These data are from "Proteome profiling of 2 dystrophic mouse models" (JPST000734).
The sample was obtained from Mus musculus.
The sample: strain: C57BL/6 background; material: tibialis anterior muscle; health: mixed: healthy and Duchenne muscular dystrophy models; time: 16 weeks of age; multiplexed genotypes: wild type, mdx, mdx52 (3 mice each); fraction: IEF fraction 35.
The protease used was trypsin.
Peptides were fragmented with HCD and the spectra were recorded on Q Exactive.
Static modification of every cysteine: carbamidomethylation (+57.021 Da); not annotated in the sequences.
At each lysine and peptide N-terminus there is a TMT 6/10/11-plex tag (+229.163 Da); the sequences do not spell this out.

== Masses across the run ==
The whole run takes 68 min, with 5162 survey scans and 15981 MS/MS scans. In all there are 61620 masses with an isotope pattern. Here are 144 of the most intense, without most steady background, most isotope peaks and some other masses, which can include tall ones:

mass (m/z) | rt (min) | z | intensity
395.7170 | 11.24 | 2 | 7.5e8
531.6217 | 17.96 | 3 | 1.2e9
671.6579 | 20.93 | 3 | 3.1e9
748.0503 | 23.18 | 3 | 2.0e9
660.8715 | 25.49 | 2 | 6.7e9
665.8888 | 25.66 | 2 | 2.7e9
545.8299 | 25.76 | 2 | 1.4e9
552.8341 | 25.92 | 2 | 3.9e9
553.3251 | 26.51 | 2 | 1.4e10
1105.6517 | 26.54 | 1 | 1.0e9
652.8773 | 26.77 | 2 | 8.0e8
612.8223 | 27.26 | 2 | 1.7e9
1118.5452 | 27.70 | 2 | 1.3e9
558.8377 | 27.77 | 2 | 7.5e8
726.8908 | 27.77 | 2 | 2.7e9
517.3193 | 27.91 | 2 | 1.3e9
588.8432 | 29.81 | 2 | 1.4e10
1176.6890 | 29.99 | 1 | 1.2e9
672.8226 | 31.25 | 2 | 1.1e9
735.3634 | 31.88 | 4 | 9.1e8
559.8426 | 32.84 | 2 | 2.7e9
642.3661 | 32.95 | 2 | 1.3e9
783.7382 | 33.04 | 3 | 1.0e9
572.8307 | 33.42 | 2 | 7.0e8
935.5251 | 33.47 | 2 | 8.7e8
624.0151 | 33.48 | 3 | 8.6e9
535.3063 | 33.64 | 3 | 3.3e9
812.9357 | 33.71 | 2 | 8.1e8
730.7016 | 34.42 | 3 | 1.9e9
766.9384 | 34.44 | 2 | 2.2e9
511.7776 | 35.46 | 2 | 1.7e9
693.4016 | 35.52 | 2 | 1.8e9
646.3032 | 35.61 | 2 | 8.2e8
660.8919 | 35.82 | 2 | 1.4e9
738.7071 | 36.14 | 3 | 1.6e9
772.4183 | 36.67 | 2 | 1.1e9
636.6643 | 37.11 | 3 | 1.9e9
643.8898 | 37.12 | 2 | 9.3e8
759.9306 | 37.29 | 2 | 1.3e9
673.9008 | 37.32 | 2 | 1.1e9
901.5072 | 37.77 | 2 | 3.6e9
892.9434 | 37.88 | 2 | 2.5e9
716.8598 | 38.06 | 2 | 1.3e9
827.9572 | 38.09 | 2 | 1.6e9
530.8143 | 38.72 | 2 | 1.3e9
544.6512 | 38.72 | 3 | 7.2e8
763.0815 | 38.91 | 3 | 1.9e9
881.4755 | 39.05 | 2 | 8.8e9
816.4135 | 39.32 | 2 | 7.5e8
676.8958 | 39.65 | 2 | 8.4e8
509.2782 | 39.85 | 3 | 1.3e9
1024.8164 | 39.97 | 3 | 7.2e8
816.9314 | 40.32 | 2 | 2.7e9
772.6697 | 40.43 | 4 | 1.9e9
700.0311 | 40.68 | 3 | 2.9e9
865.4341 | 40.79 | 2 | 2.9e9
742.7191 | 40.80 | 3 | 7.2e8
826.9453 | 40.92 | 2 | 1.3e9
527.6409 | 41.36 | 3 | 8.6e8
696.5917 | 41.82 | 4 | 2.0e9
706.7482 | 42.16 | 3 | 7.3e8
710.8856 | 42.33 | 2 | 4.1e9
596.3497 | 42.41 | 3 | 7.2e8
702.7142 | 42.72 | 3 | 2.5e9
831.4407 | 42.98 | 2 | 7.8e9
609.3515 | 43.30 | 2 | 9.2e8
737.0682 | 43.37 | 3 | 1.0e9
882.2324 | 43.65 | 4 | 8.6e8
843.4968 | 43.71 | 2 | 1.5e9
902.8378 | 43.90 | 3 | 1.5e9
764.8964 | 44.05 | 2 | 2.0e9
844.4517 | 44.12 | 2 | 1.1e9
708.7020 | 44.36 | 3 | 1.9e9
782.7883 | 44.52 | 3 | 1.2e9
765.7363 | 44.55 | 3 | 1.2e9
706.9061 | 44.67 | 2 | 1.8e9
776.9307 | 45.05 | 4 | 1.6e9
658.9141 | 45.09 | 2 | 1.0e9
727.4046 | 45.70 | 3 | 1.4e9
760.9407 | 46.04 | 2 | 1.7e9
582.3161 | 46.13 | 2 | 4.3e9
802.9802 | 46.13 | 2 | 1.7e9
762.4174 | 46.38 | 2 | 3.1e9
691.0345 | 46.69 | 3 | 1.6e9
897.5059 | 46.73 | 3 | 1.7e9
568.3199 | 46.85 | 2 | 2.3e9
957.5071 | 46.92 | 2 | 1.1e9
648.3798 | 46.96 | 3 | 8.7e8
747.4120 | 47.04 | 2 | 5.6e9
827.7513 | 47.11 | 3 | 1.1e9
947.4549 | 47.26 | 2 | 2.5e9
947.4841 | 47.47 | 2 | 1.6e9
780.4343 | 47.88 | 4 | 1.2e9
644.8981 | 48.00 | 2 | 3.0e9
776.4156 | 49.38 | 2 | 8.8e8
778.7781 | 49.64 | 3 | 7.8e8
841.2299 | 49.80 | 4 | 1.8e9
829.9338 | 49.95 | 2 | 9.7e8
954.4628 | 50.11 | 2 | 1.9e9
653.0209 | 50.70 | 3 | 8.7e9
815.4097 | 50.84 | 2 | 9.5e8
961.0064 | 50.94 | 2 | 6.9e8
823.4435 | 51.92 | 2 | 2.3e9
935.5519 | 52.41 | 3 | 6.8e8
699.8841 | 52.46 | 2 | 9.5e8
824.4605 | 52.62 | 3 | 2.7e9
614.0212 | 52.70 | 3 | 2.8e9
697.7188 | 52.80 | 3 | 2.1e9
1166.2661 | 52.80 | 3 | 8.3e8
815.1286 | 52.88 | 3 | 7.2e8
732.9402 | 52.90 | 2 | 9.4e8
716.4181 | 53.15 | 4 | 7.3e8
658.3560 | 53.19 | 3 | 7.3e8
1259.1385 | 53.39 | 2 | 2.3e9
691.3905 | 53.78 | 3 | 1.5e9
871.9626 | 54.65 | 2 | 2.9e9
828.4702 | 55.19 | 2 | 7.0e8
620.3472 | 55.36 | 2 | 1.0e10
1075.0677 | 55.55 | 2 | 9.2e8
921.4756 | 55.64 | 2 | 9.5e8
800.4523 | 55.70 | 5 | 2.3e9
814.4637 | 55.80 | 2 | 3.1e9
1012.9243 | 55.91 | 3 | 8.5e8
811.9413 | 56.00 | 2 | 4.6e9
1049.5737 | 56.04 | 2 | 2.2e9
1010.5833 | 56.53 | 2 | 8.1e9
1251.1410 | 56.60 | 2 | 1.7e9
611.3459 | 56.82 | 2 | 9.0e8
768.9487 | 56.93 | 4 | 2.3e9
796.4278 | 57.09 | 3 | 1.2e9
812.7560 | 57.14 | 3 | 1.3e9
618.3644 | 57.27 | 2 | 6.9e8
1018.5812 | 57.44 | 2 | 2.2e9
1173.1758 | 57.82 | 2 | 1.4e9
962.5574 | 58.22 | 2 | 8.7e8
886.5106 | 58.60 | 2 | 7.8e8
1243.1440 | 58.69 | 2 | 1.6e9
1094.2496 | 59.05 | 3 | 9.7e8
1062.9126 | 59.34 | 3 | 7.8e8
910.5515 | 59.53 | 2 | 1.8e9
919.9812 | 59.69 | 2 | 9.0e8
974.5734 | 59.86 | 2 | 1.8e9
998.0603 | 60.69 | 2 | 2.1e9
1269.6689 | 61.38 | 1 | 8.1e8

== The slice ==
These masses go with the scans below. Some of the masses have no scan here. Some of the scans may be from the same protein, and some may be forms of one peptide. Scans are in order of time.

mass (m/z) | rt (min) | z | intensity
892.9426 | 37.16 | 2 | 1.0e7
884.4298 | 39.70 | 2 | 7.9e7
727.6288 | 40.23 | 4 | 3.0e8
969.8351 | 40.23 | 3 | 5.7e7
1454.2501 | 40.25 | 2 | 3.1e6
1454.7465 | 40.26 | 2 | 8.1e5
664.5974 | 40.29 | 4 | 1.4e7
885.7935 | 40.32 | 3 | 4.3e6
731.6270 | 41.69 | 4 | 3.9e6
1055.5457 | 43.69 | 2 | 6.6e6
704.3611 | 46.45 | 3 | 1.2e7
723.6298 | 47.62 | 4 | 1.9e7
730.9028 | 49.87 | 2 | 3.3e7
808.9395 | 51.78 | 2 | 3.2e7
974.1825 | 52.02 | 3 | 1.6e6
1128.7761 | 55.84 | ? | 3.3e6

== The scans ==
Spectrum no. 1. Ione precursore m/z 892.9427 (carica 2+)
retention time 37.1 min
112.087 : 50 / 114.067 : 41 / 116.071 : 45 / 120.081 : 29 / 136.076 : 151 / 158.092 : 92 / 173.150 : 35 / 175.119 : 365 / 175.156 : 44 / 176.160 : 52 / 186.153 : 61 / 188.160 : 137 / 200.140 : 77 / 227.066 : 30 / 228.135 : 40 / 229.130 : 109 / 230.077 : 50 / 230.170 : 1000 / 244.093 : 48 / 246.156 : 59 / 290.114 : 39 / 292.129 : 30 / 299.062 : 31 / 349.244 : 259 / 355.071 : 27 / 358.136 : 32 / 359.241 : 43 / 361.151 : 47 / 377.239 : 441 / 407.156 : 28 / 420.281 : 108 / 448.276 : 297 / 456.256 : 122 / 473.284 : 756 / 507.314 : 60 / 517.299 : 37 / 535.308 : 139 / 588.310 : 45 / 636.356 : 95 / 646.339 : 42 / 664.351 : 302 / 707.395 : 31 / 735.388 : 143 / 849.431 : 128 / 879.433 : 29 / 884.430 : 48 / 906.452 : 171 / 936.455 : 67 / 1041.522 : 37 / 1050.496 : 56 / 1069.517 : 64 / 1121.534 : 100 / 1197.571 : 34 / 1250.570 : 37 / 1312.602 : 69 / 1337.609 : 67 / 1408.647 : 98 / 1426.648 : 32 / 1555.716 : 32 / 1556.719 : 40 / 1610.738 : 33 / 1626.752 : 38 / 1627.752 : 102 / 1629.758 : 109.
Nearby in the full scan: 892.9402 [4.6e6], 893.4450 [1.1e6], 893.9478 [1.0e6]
Candidates, best first: {"FASEANGYQDNIAR": 0.99}
Protein: Desmin (Des, P31001)
Assignments: y1 at 175.119, y2 at 246.156, y3 at 359.241, y4 at 473.284, y5 at 588.310, y7 at 879.433, y8 at 936.455, y9 at 1050.496, y10 at 1121.534, y11 at 1250.570, y12 at 1337.609, y13 at 1408.647, b1 at 377.239, b2 at 448.276, b3 at 535.308, b4 at 664.351, b5 at 735.388, b6 at 849.431, b7 at 906.452, b8 at 1069.517, b9 at 1197.571, b10 at 1312.602, b11 at 1426.648, y1-NH3 at 158.092, y2-NH3 at 229.130, y4-NH3 at 456.256, b3-H2O at 517.299, b4-H2O at 646.339, a1 at 349.244, a2 at 420.281, a3 at 507.314, a4 at 636.356, a5 at 707.395, a8 at 1041.522, precursor-NH3++ at 884.430, internal-NI-CO at 200.140, internal-NI at 228.135, internal-DN at 230.077, internal-QD at 244.093, internal-YQ at 292.129, internal-QDN at 358.136, internal-YQD at 407.156, R-NH3 immonium at 112.087, F immonium at 120.081, Y immonium at 136.076, cleaved tag at 230.170

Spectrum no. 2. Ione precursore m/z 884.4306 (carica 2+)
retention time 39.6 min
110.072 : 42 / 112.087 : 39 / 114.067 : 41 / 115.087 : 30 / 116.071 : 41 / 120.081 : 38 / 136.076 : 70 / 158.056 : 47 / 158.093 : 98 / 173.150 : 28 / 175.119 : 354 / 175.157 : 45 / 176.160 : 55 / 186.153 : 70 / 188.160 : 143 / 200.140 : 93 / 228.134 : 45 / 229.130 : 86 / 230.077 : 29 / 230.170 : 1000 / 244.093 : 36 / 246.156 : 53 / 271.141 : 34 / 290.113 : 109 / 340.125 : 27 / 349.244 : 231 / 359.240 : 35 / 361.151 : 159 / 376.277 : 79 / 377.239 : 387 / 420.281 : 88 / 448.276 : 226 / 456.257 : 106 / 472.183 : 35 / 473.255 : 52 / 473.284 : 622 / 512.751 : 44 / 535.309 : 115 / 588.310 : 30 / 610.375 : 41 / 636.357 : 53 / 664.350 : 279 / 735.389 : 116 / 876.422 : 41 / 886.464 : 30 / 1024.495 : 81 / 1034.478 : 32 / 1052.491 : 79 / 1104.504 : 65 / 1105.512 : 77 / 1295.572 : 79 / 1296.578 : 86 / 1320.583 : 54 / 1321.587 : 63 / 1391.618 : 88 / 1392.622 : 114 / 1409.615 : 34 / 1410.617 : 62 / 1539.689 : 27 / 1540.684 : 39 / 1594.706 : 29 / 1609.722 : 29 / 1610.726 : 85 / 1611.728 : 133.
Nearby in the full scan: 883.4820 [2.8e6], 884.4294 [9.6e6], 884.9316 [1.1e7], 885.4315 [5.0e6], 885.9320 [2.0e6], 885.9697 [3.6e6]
Relative to scan 1, the neutral mass is about 17.02 Da lighter. Shared peaks include that scan's b3, b4, b5, y1, y2, y3, y4 and y5. Shifted by that mass: that scan's b8 to 1052.491, b10 to 1295.572, b11 to 1409.615, y10 to 1104.504, y12 to 1320.583.
Candidates, best first: {"FASEAN[Ammonia-loss]GYQDNIAR": 0.70}
Protein: Desmin (Des, P31001), if the peptide is right
Assignments: y1 at 175.119, y2 at 246.156, y3 at 359.240, y4 at 473.284, y5 at 588.310, y10 at 1104.504, y12 at 1320.583, y13 at 1391.618, b1 at 377.239, b2 at 448.276, b3 at 535.309, b4 at 664.350, b5 at 735.389, b8 at 1052.491, b10 at 1295.572, b11 at 1409.615, y1-NH3 at 158.093, y2-NH3 at 229.130, y4-NH3 at 456.257, b8-H2O at 1034.478, a1 at 349.244, a2 at 420.281, a4 at 636.357, a8 at 1024.495, internal-NI-CO at 200.140, internal-NI at 228.134, internal-DN at 230.077, internal-QD at 244.093, R-NH3 immonium at 112.087, F immonium at 120.081, Y immonium at 136.076, cleaved tag at 230.170, y10 M+1 at 1105.512, b10 M+1 at 1296.578, y12 M+1 at 1321.587, y13 M+1 at 1392.622

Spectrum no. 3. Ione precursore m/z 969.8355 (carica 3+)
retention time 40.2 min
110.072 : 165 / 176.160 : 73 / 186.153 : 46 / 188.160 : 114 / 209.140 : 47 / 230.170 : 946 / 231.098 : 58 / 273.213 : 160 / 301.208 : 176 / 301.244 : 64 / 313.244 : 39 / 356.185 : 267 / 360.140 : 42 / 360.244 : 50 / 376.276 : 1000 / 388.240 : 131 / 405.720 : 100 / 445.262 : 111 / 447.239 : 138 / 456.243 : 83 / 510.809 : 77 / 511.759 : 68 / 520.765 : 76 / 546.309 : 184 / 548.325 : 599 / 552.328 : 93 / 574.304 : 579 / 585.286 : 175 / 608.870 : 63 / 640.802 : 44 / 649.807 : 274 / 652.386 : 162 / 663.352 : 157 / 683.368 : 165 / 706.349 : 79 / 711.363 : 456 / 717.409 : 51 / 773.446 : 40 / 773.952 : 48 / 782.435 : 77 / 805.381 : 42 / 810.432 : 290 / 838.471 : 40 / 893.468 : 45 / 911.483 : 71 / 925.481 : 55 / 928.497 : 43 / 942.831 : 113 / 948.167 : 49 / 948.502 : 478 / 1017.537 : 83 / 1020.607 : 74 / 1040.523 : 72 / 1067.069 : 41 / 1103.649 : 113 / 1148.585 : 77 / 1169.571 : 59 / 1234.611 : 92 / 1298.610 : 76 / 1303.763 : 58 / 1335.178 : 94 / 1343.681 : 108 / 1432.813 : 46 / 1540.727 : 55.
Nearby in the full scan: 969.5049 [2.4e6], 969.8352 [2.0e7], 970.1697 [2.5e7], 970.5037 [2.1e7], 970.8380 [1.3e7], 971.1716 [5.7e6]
Candidates, best first: {"ASGEHVTEEEIESLM[Oxidation]KDGDK": 0.99}
Protein: Troponin C, skeletal muscle (Tnnc2, P20801)
Assignments: y1 at 376.276, y3 at 548.325, y4 at 663.352, y5 at 1020.607, y5++ at 510.809, b1 at 301.208, b2 at 388.240, b3 at 445.262, b4 at 574.304, b5 at 711.363, b5++ at 356.185, b6 at 810.432, b6++ at 405.720, b7 at 911.483, b7++ at 456.243, b8 at 1040.523, b8++ at 520.765, b9 at 1169.571, b9++ at 585.286, b10 at 1298.610, b10++ at 649.807, b11++ at 706.349, b12 at 1540.727, y6-CH4SO at 1103.649, y8-CH4SO at 1303.763, y9-CH4SO at 1432.813, y12-H2O++ at 925.481, b7-H2O at 893.468, b7-H2O++ at 447.239, b8-H2O++ at 511.759, b10-H2O++ at 640.802, b13-H2O++ at 805.381, a1 at 273.213, a2 at 360.244, a4 at 546.309, a5 at 683.368, a6 at 782.435, precursor-CH4SO+++ at 948.502, internal-TE at 231.098, internal-TEE at 360.140, H immonium at 110.072, cleaved tag at 230.170

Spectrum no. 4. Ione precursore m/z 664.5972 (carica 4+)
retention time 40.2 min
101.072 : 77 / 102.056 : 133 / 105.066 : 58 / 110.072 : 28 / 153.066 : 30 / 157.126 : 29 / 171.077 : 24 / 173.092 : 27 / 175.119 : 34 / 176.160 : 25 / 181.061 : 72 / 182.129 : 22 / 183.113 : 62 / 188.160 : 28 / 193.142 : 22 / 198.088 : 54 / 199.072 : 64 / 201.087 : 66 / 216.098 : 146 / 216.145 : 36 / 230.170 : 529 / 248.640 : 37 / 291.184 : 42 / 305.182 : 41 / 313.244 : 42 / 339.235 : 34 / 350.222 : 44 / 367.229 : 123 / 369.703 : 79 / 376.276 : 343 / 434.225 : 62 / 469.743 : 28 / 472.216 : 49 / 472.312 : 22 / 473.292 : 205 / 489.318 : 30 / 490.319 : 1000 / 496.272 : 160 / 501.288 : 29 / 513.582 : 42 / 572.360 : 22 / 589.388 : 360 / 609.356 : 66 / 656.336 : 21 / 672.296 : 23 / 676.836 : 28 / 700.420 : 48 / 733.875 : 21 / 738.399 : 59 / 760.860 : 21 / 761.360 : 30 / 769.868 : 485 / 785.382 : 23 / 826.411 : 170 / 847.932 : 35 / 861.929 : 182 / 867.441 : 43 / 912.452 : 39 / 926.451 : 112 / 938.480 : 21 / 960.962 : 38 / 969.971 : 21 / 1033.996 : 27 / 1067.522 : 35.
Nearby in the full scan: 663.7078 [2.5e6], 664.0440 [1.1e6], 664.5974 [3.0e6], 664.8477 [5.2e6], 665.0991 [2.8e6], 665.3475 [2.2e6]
Candidates, best first: {"HELEEAEERADIAESQVNK": 0.99}
Protein: Myosin-4 (Myh4, Q5SX39) (or a close relative)
Assignments: y1 at 376.276, y2 at 490.319, y3 at 589.388, b1 at 367.229, b2 at 496.272, b2++ at 248.640, b3 at 609.356, b3++ at 305.182, b4 at 738.399, b4++ at 369.703, b5 at 867.441, b5++ at 434.225, b6 at 938.480, b6++ at 469.743, b7 at 1067.522, b9++ at 676.836, b11++ at 769.868, b11+++ at 513.582, b12++ at 826.411, b13++ at 861.929, b14++ at 926.451, b15++ at 969.971, b16++ at 1033.996, y2-H2O at 472.312, y2-NH3 at 473.292, y3-NH3 at 572.360, y4-NH3 at 700.420, b11-H2O++ at 760.860, b11-NH3++ at 761.360, b15-H2O++ at 960.962, a1 at 339.235, internal-EA-CO at 173.092, internal-SQ-H2O at 198.088, internal-EA at 201.087, internal-SQ at 216.098, internal-ERAD at 472.216, Q immonium at 101.072, E immonium at 102.056, H immonium at 110.072, cleaved tag at 230.170

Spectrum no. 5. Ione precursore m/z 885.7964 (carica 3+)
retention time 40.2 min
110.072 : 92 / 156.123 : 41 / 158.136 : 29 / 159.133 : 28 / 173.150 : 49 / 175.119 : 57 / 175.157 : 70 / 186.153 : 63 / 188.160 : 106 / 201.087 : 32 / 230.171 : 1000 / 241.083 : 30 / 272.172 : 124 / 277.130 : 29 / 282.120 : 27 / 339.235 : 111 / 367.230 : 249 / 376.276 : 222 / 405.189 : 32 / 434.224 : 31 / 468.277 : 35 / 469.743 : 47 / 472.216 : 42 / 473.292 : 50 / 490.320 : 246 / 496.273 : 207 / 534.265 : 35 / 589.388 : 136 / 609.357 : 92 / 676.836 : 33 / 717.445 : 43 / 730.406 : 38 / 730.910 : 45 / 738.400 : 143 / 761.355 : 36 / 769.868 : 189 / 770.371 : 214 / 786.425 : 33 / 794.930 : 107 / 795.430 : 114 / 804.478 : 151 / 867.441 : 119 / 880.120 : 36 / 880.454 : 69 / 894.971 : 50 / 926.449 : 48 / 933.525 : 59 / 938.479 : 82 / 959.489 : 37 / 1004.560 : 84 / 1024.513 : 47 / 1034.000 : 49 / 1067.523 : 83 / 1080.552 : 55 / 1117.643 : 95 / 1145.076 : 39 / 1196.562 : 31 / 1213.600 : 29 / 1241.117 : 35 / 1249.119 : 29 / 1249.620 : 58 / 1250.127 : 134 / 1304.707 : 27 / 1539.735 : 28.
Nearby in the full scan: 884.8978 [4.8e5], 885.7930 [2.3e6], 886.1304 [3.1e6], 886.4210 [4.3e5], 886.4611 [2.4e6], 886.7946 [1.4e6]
The same neutral mass as scan 4, in a different charge state and at about the same time. Shared peaks include scan 4's b7, b9++, b11++, b14++, b16++, y1, y2 and y3.
Candidates, best first: {"HELEEAEERADIAESQVNK": 0.99}
Protein: Myosin-4 (Myh4, Q5SX39) (or a close relative)
Assignments: y1 at 376.276, y2 at 490.320, y3 at 589.388, y4 at 717.445, y5 at 804.478, y6 at 933.525, y7 at 1004.560, y8 at 1117.643, y11++ at 730.406, y12++ at 794.930, y14++ at 894.971, y15++ at 959.489, y17++ at 1080.552, y18++ at 1145.076, b1 at 367.230, b2 at 496.273, b3 at 609.357, b4 at 738.400, b5 at 867.441, b5++ at 434.224, b6 at 938.479, b6++ at 469.743, b7 at 1067.523, b7++ at 534.265, b8 at 1196.562, b9++ at 676.836, b11++ at 769.868, b14++ at 926.449, b16++ at 1034.000, y2-NH3 at 473.292, b11-NH3++ at 761.355, a1 at 339.235, a2 at 468.277, precursor-NH3+++ at 880.120, internal-EA at 201.087, internal-ERAD at 472.216, H immonium at 110.072, cleaved tag at 230.171, y11++ M+1 at 730.910, b11++ M+1 at 770.371, y12++ M+1 at 795.430, precursor-NH3+++ M+1 at 880.454

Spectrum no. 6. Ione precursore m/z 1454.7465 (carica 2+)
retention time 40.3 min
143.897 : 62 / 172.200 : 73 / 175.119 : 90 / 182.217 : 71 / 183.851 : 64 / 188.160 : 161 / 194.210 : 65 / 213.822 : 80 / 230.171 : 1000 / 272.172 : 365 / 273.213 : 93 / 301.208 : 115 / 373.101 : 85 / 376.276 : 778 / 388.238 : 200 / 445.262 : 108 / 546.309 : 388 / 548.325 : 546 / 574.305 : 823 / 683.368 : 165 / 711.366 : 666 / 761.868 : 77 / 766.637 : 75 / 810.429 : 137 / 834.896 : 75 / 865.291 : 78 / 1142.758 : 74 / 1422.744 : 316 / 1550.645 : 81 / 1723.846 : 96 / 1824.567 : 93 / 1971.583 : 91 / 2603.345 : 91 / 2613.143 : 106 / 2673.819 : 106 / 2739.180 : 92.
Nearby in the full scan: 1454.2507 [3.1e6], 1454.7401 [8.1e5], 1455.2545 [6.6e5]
Candidates, best first: {"ASGEHVTEEEIESLM[Oxidation]KDGDK as its M+1 isotope": 0.90}
Protein: Troponin C, skeletal muscle (Tnnc2, P20801)
Assignments: y1 at 376.276, y3 at 548.325, b1 at 301.208, b2 at 388.238, b3 at 445.262, b4 at 574.305, b5 at 711.366, b6 at 810.429, b12-H2O++ at 761.868, a1 at 273.213, a4 at 546.309, a5 at 683.368, cleaved tag at 230.171

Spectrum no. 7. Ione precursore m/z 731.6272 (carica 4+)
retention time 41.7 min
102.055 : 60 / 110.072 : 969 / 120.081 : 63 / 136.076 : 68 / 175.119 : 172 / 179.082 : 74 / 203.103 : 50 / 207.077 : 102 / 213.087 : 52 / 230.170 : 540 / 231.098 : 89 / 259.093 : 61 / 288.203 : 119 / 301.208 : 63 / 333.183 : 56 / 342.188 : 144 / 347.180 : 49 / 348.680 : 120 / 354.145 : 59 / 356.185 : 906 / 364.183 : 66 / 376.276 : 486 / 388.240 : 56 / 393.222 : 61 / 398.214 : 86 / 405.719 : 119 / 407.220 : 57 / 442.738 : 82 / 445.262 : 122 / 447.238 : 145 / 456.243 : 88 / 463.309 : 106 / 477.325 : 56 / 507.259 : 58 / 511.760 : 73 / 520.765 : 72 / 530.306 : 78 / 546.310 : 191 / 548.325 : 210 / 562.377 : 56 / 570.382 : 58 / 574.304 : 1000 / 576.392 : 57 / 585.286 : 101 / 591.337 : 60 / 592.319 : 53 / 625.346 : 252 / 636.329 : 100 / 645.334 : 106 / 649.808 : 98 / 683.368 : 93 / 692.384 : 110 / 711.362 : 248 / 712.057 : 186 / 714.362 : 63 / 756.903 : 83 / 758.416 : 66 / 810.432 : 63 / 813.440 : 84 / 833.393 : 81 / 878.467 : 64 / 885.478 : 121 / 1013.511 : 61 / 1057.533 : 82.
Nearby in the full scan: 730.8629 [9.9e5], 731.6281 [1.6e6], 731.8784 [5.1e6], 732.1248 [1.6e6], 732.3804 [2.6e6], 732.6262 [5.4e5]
Relative to scan 3, the neutral mass is about 16.00 Da heavier. Recurring here: scan 3's b6, b6++, b7++, b8++, b9++, b10++, y1 and y3.
Candidates, best first: {"ASGEHVTEEEIESLM[Dioxidation]KDGDK": 0.90}
Protein: Troponin C, skeletal muscle (Tnnc2, P20801)
Assignments: y1 at 376.276, y3 at 548.325, y6++ at 592.319, y8++ at 692.384, y9++ at 756.903, y10++ at 813.440, y14++ at 1057.533, b1 at 301.208, b2 at 388.240, b3 at 445.262, b4 at 574.304, b5 at 711.362, b5++ at 356.185, b6 at 810.432, b6++ at 405.719, b7++ at 456.243, b8++ at 520.765, b9++ at 585.286, b10++ at 649.808, b5-H2O++ at 347.180, b7-H2O++ at 447.238, b8-H2O++ at 511.760, a4 at 546.310, a5 at 683.368, internal-TE-CO at 203.103, internal-TE-H2O at 213.087, internal-TE at 231.098, internal-EE at 259.093, E immonium at 102.055, H immonium at 110.072, cleaved tag at 230.170

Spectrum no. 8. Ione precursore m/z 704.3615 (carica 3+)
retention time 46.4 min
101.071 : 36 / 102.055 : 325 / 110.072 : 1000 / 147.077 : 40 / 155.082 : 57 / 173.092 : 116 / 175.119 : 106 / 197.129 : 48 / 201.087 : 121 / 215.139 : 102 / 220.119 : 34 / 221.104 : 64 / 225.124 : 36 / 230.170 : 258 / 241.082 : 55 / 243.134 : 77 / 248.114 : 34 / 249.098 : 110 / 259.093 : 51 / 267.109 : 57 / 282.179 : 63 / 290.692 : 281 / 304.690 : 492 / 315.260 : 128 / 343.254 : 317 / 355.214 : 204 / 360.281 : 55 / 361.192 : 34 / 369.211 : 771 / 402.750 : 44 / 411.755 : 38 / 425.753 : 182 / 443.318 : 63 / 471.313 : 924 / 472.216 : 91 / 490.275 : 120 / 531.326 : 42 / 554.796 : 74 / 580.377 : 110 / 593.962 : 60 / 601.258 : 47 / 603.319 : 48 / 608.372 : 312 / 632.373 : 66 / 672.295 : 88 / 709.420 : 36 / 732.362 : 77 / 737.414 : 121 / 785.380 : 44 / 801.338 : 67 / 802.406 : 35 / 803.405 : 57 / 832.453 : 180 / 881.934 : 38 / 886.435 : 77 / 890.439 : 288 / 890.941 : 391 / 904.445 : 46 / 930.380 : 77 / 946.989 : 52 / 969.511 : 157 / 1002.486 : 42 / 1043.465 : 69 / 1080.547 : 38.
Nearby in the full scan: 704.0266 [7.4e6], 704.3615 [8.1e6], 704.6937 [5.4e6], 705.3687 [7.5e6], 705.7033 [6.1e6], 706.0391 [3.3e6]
Candidates, best first: {"IQHELEEAEERADIAE": 0.45, "LQHELEEAEERADIAE": 0.45}
Leucine and isoleucine cannot be told apart here.
Protein: Myosin-4 (Myh4, Q5SX39) (or a close relative)
Assignments (best match): b1 at 343.254, b2 at 471.313, b3 at 608.372, b3++ at 304.690, b4 at 737.414, b4++ at 369.211, b5++ at 425.753, b6++ at 490.275, b7++ at 554.796, b13++ at 890.439, b14++ at 946.989, y2-H2O at 201.087, y7-H2O at 785.380, b13-NH3++ at 881.934, a1 at 315.260, a2 at 443.318, a3 at 580.377, a4 at 709.420, internal-EL-CO at 215.139, internal-EL-H2O at 225.124, internal-EE-H2O at 241.082, internal-EL at 243.134, internal-HE-H2O at 249.098, internal-EE at 259.093, internal-HE at 267.109, internal-ERAD at 472.216, Q immonium at 101.071, E immonium at 102.055, H immonium at 110.072, cleaved tag at 230.170, b13++ M+1 at 890.941

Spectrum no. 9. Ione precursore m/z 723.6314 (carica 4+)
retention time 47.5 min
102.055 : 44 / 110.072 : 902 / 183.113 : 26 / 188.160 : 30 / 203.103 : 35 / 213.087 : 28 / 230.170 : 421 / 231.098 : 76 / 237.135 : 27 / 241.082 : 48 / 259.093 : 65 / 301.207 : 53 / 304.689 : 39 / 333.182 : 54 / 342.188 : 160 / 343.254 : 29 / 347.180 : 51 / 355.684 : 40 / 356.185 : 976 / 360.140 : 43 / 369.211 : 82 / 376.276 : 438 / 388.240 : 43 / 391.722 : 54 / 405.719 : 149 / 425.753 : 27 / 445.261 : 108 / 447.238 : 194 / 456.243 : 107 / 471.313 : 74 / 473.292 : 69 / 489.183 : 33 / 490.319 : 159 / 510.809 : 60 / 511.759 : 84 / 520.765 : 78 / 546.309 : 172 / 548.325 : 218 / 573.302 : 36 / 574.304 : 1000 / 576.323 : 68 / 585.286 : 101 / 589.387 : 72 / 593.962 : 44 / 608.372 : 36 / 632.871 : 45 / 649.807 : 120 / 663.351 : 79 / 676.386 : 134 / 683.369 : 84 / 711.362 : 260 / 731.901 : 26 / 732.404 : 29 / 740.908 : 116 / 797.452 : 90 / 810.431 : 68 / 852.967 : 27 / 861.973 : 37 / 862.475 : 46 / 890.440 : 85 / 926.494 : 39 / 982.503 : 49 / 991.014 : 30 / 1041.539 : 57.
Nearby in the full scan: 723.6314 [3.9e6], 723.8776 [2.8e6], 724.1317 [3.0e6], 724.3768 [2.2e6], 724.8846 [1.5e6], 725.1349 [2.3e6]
Against scan 3, this peptide measures about 15.99 Da lighter. Shared peaks include that scan's b7++, b8++, b9++, b10++, y1, y3, y4 and y5++.
Candidates, best first: {"ASGEHVTEEEIESLMKDGDK": 0.99}
Protein: Troponin C, skeletal muscle (Tnnc2, P20801)
Assignments: y1 at 376.276, y3 at 548.325, y4 at 663.351, y5++ at 510.809, y6++ at 576.323, y7++ at 632.871, y8++ at 676.386, y9++ at 740.908, y10++ at 797.452, y11++ at 861.973, y12++ at 926.494, y13++ at 991.014, y14++ at 1041.539, b1 at 301.207, b2 at 388.240, b3 at 445.261, b4 at 574.304, b5 at 711.362, b5++ at 356.185, b6 at 810.431, b6++ at 405.719, b7++ at 456.243, b8++ at 520.765, b9++ at 585.286, b10++ at 649.807, y2-H2O at 473.292, y9-H2O++ at 731.901, y11-H2O++ at 852.967, y13-NH3++ at 982.503, b5-H2O++ at 347.180, b7-H2O++ at 447.238, b8-H2O++ at 511.759, a4 at 546.309, a5 at 683.369, internal-TE-CO at 203.103, internal-TE-H2O at 213.087, internal-TE at 231.098, internal-HV at 237.135, internal-EE-H2O at 241.082, internal-EE at 259.093, internal-TEE at 360.140, internal-TEEE at 489.183, E immonium at 102.055, H immonium at 110.072, cleaved tag at 230.170, y9-H2O++ M+1 at 732.404, y11++ M+1 at 862.475

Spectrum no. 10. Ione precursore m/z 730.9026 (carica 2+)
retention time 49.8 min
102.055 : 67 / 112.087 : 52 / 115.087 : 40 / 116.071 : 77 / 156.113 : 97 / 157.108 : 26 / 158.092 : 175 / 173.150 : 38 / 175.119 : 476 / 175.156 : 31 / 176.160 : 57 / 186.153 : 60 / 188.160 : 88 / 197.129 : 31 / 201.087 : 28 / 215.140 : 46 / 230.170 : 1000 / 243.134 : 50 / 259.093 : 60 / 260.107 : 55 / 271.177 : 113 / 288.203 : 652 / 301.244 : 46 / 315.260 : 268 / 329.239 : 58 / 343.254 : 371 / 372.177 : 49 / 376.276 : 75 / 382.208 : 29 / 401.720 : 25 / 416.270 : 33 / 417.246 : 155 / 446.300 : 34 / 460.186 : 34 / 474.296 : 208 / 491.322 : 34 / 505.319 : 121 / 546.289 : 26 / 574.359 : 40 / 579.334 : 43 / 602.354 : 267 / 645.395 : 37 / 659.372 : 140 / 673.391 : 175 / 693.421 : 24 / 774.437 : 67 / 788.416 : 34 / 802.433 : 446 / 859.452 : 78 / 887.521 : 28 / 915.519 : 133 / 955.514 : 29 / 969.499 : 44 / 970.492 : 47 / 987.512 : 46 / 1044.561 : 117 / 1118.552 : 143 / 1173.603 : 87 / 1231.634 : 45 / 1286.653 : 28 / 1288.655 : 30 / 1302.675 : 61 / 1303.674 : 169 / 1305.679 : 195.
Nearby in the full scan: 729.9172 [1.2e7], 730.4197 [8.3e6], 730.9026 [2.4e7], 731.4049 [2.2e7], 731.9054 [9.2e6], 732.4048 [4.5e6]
Candidates, best first: {"LMQAEIEELR": 0.99}
Protein: Myosin-4 (Myh4, Q5SX39)
Assignments: y1 at 175.119, y2 at 288.203, y3 at 417.246, y4 at 546.289, y5 at 659.372, y6 at 788.416, y7 at 859.452, y8 at 987.512, y9 at 1118.552, b1 at 343.254, b2 at 474.296, b3 at 602.354, b4 at 673.391, b5 at 802.433, b6 at 915.519, b7 at 1044.561, b8 at 1173.603, y1-H2O at 157.108, y1-NH3 at 158.092, y2-NH3 at 271.177, y8-H2O at 969.499, y8-NH3 at 970.492, a1 at 315.260, a2 at 446.300, a3 at 574.359, a4 at 645.395, a5 at 774.437, a6 at 887.521, internal-AE at 201.087, internal-EI-CO at 215.140, internal-EI at 243.134, internal-EE at 259.093, internal-MQ at 260.107, internal-EIE at 372.177, internal-MQAE at 460.186, E immonium at 102.055, R-NH3 immonium at 112.087, cleaved tag at 230.170

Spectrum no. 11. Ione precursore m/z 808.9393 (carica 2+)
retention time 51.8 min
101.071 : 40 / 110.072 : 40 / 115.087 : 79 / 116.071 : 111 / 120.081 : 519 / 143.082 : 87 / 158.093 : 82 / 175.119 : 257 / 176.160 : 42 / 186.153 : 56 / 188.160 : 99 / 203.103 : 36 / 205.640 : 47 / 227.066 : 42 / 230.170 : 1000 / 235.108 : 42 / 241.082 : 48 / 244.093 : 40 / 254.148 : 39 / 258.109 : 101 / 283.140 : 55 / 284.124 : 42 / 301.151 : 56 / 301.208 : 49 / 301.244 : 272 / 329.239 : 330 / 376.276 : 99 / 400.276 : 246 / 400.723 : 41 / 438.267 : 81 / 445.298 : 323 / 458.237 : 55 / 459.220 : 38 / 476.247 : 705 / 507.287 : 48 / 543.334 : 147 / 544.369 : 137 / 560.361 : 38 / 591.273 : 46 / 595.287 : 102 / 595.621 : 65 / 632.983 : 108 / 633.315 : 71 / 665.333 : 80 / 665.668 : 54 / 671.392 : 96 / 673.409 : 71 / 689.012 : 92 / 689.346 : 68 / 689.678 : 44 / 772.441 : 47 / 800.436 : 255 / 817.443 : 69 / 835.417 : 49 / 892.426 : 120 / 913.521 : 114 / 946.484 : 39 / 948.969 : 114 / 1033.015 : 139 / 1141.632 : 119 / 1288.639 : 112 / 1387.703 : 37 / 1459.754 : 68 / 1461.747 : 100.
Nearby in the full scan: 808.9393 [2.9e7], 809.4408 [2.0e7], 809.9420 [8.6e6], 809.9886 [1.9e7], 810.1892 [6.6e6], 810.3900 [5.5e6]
Candidates, best first: {"VAE[Methyl]QELLDASE[Methyl]R": 0.90}
Protein: Myosin-4 (Myh4, Q5SX39)
Assignments: y1 at 175.119, y4 at 476.247, y5 at 591.273, y7 at 817.443, y8 at 946.484, y11 at 1288.639, b1 at 329.239, b2 at 400.276, b3 at 543.334, b4 at 671.392, b5 at 800.436, b6 at 913.521, b8 at 1141.632, y1-NH3 at 158.093, y2-NH3 at 301.151, y4-H2O at 458.237, y4-NH3 at 459.220, a1 at 301.244, a5 at 772.441, Q immonium at 101.071, cleaved tag at 230.170

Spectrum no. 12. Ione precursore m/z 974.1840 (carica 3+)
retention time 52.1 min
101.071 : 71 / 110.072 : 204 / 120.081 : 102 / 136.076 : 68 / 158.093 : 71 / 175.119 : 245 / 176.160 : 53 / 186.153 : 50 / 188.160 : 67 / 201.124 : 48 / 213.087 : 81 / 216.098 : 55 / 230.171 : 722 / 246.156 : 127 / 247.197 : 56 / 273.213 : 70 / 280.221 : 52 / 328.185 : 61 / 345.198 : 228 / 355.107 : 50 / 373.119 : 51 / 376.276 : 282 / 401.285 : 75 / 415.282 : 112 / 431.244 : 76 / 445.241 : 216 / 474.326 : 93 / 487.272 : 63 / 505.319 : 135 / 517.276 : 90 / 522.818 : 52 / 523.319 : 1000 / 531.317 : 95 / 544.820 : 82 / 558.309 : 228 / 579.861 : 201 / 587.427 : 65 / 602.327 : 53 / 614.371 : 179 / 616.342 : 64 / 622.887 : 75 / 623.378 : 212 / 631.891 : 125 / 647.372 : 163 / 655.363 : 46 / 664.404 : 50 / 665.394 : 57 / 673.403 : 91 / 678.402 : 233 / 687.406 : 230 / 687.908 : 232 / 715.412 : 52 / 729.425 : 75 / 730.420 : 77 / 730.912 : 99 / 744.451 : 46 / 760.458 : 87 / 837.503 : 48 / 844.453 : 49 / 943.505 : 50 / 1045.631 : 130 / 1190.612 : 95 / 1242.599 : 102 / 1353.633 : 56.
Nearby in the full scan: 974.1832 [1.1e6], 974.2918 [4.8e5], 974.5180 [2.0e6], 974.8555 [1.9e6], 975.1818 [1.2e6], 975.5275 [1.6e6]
Candidates, best first: {"KLETDISQIQGEM[Oxidation]EDIVQE[Methyl]AR": 0.85}
Protein: Myosin-4 (Myh4, Q5SX39) (or a close relative)
Assignments: y1 at 175.119, y2 at 246.156, y4 at 517.276, y5 at 616.342, y6 at 729.425, y7 at 844.453, b1 at 587.427, b3++ at 415.282, b5 at 1045.631, b5++ at 523.319, b6++ at 579.861, b7++ at 623.378, b8++ at 687.406, y1-NH3 at 158.093, y11-CH4SO at 1242.599, b7-H2O++ at 614.371, b8-H2O++ at 678.402, internal-DIV at 328.185, Q immonium at 101.071, cleaved tag at 230.171, b8++ M+1 at 687.908

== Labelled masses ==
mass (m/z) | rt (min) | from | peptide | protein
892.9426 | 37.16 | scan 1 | FASEANGYQDNIAR | Des
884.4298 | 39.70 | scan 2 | FASEAN[Ammonia-loss]GYQDNIAR (uncertain) | Des, if the peptide is right
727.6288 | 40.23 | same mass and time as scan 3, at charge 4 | ASGEHVTEEEIESLM[Oxidation]KDGDK | Tnnc2
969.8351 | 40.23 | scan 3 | ASGEHVTEEEIESLM[Oxidation]KDGDK | Tnnc2
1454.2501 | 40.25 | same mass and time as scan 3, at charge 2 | ASGEHVTEEEIESLM[Oxidation]KDGDK | Tnnc2
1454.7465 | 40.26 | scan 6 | ASGEHVTEEEIESLM[Oxidation]KDGDK as its M+1 isotope | Tnnc2
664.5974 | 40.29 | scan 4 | HELEEAEERADIAESQVNK | Myh4 (or a close relative)
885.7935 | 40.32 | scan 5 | HELEEAEERADIAESQVNK | Myh4 (or a close relative)
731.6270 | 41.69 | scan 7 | ASGEHVTEEEIESLM[Dioxidation]KDGDK | Tnnc2
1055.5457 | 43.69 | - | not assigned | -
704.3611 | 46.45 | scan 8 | IQHELEEAEERADIAE (I or L uncertain) | Myh4 (or a close relative)
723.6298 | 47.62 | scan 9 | ASGEHVTEEEIESLMKDGDK | Tnnc2
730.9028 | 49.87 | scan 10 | LMQAEIEELR | Myh4
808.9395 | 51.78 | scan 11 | VAE[Methyl]QELLDASE[Methyl]R | Myh4
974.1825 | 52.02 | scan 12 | KLETDISQIQGEM[Oxidation]EDIVQE[Methyl]AR | Myh4 (or a close relative)
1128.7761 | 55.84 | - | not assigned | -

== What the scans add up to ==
- Scans 4, 5, 8, 10, 11 and 12: 5 peptides of Myosin-4 (Myh4, Q5SX39). These scans cover residues 1684-1693, 1705-1716, 1733-1753 and 1903-1923 of its 1939 residues. 3 of the peptides could also come from a close relative.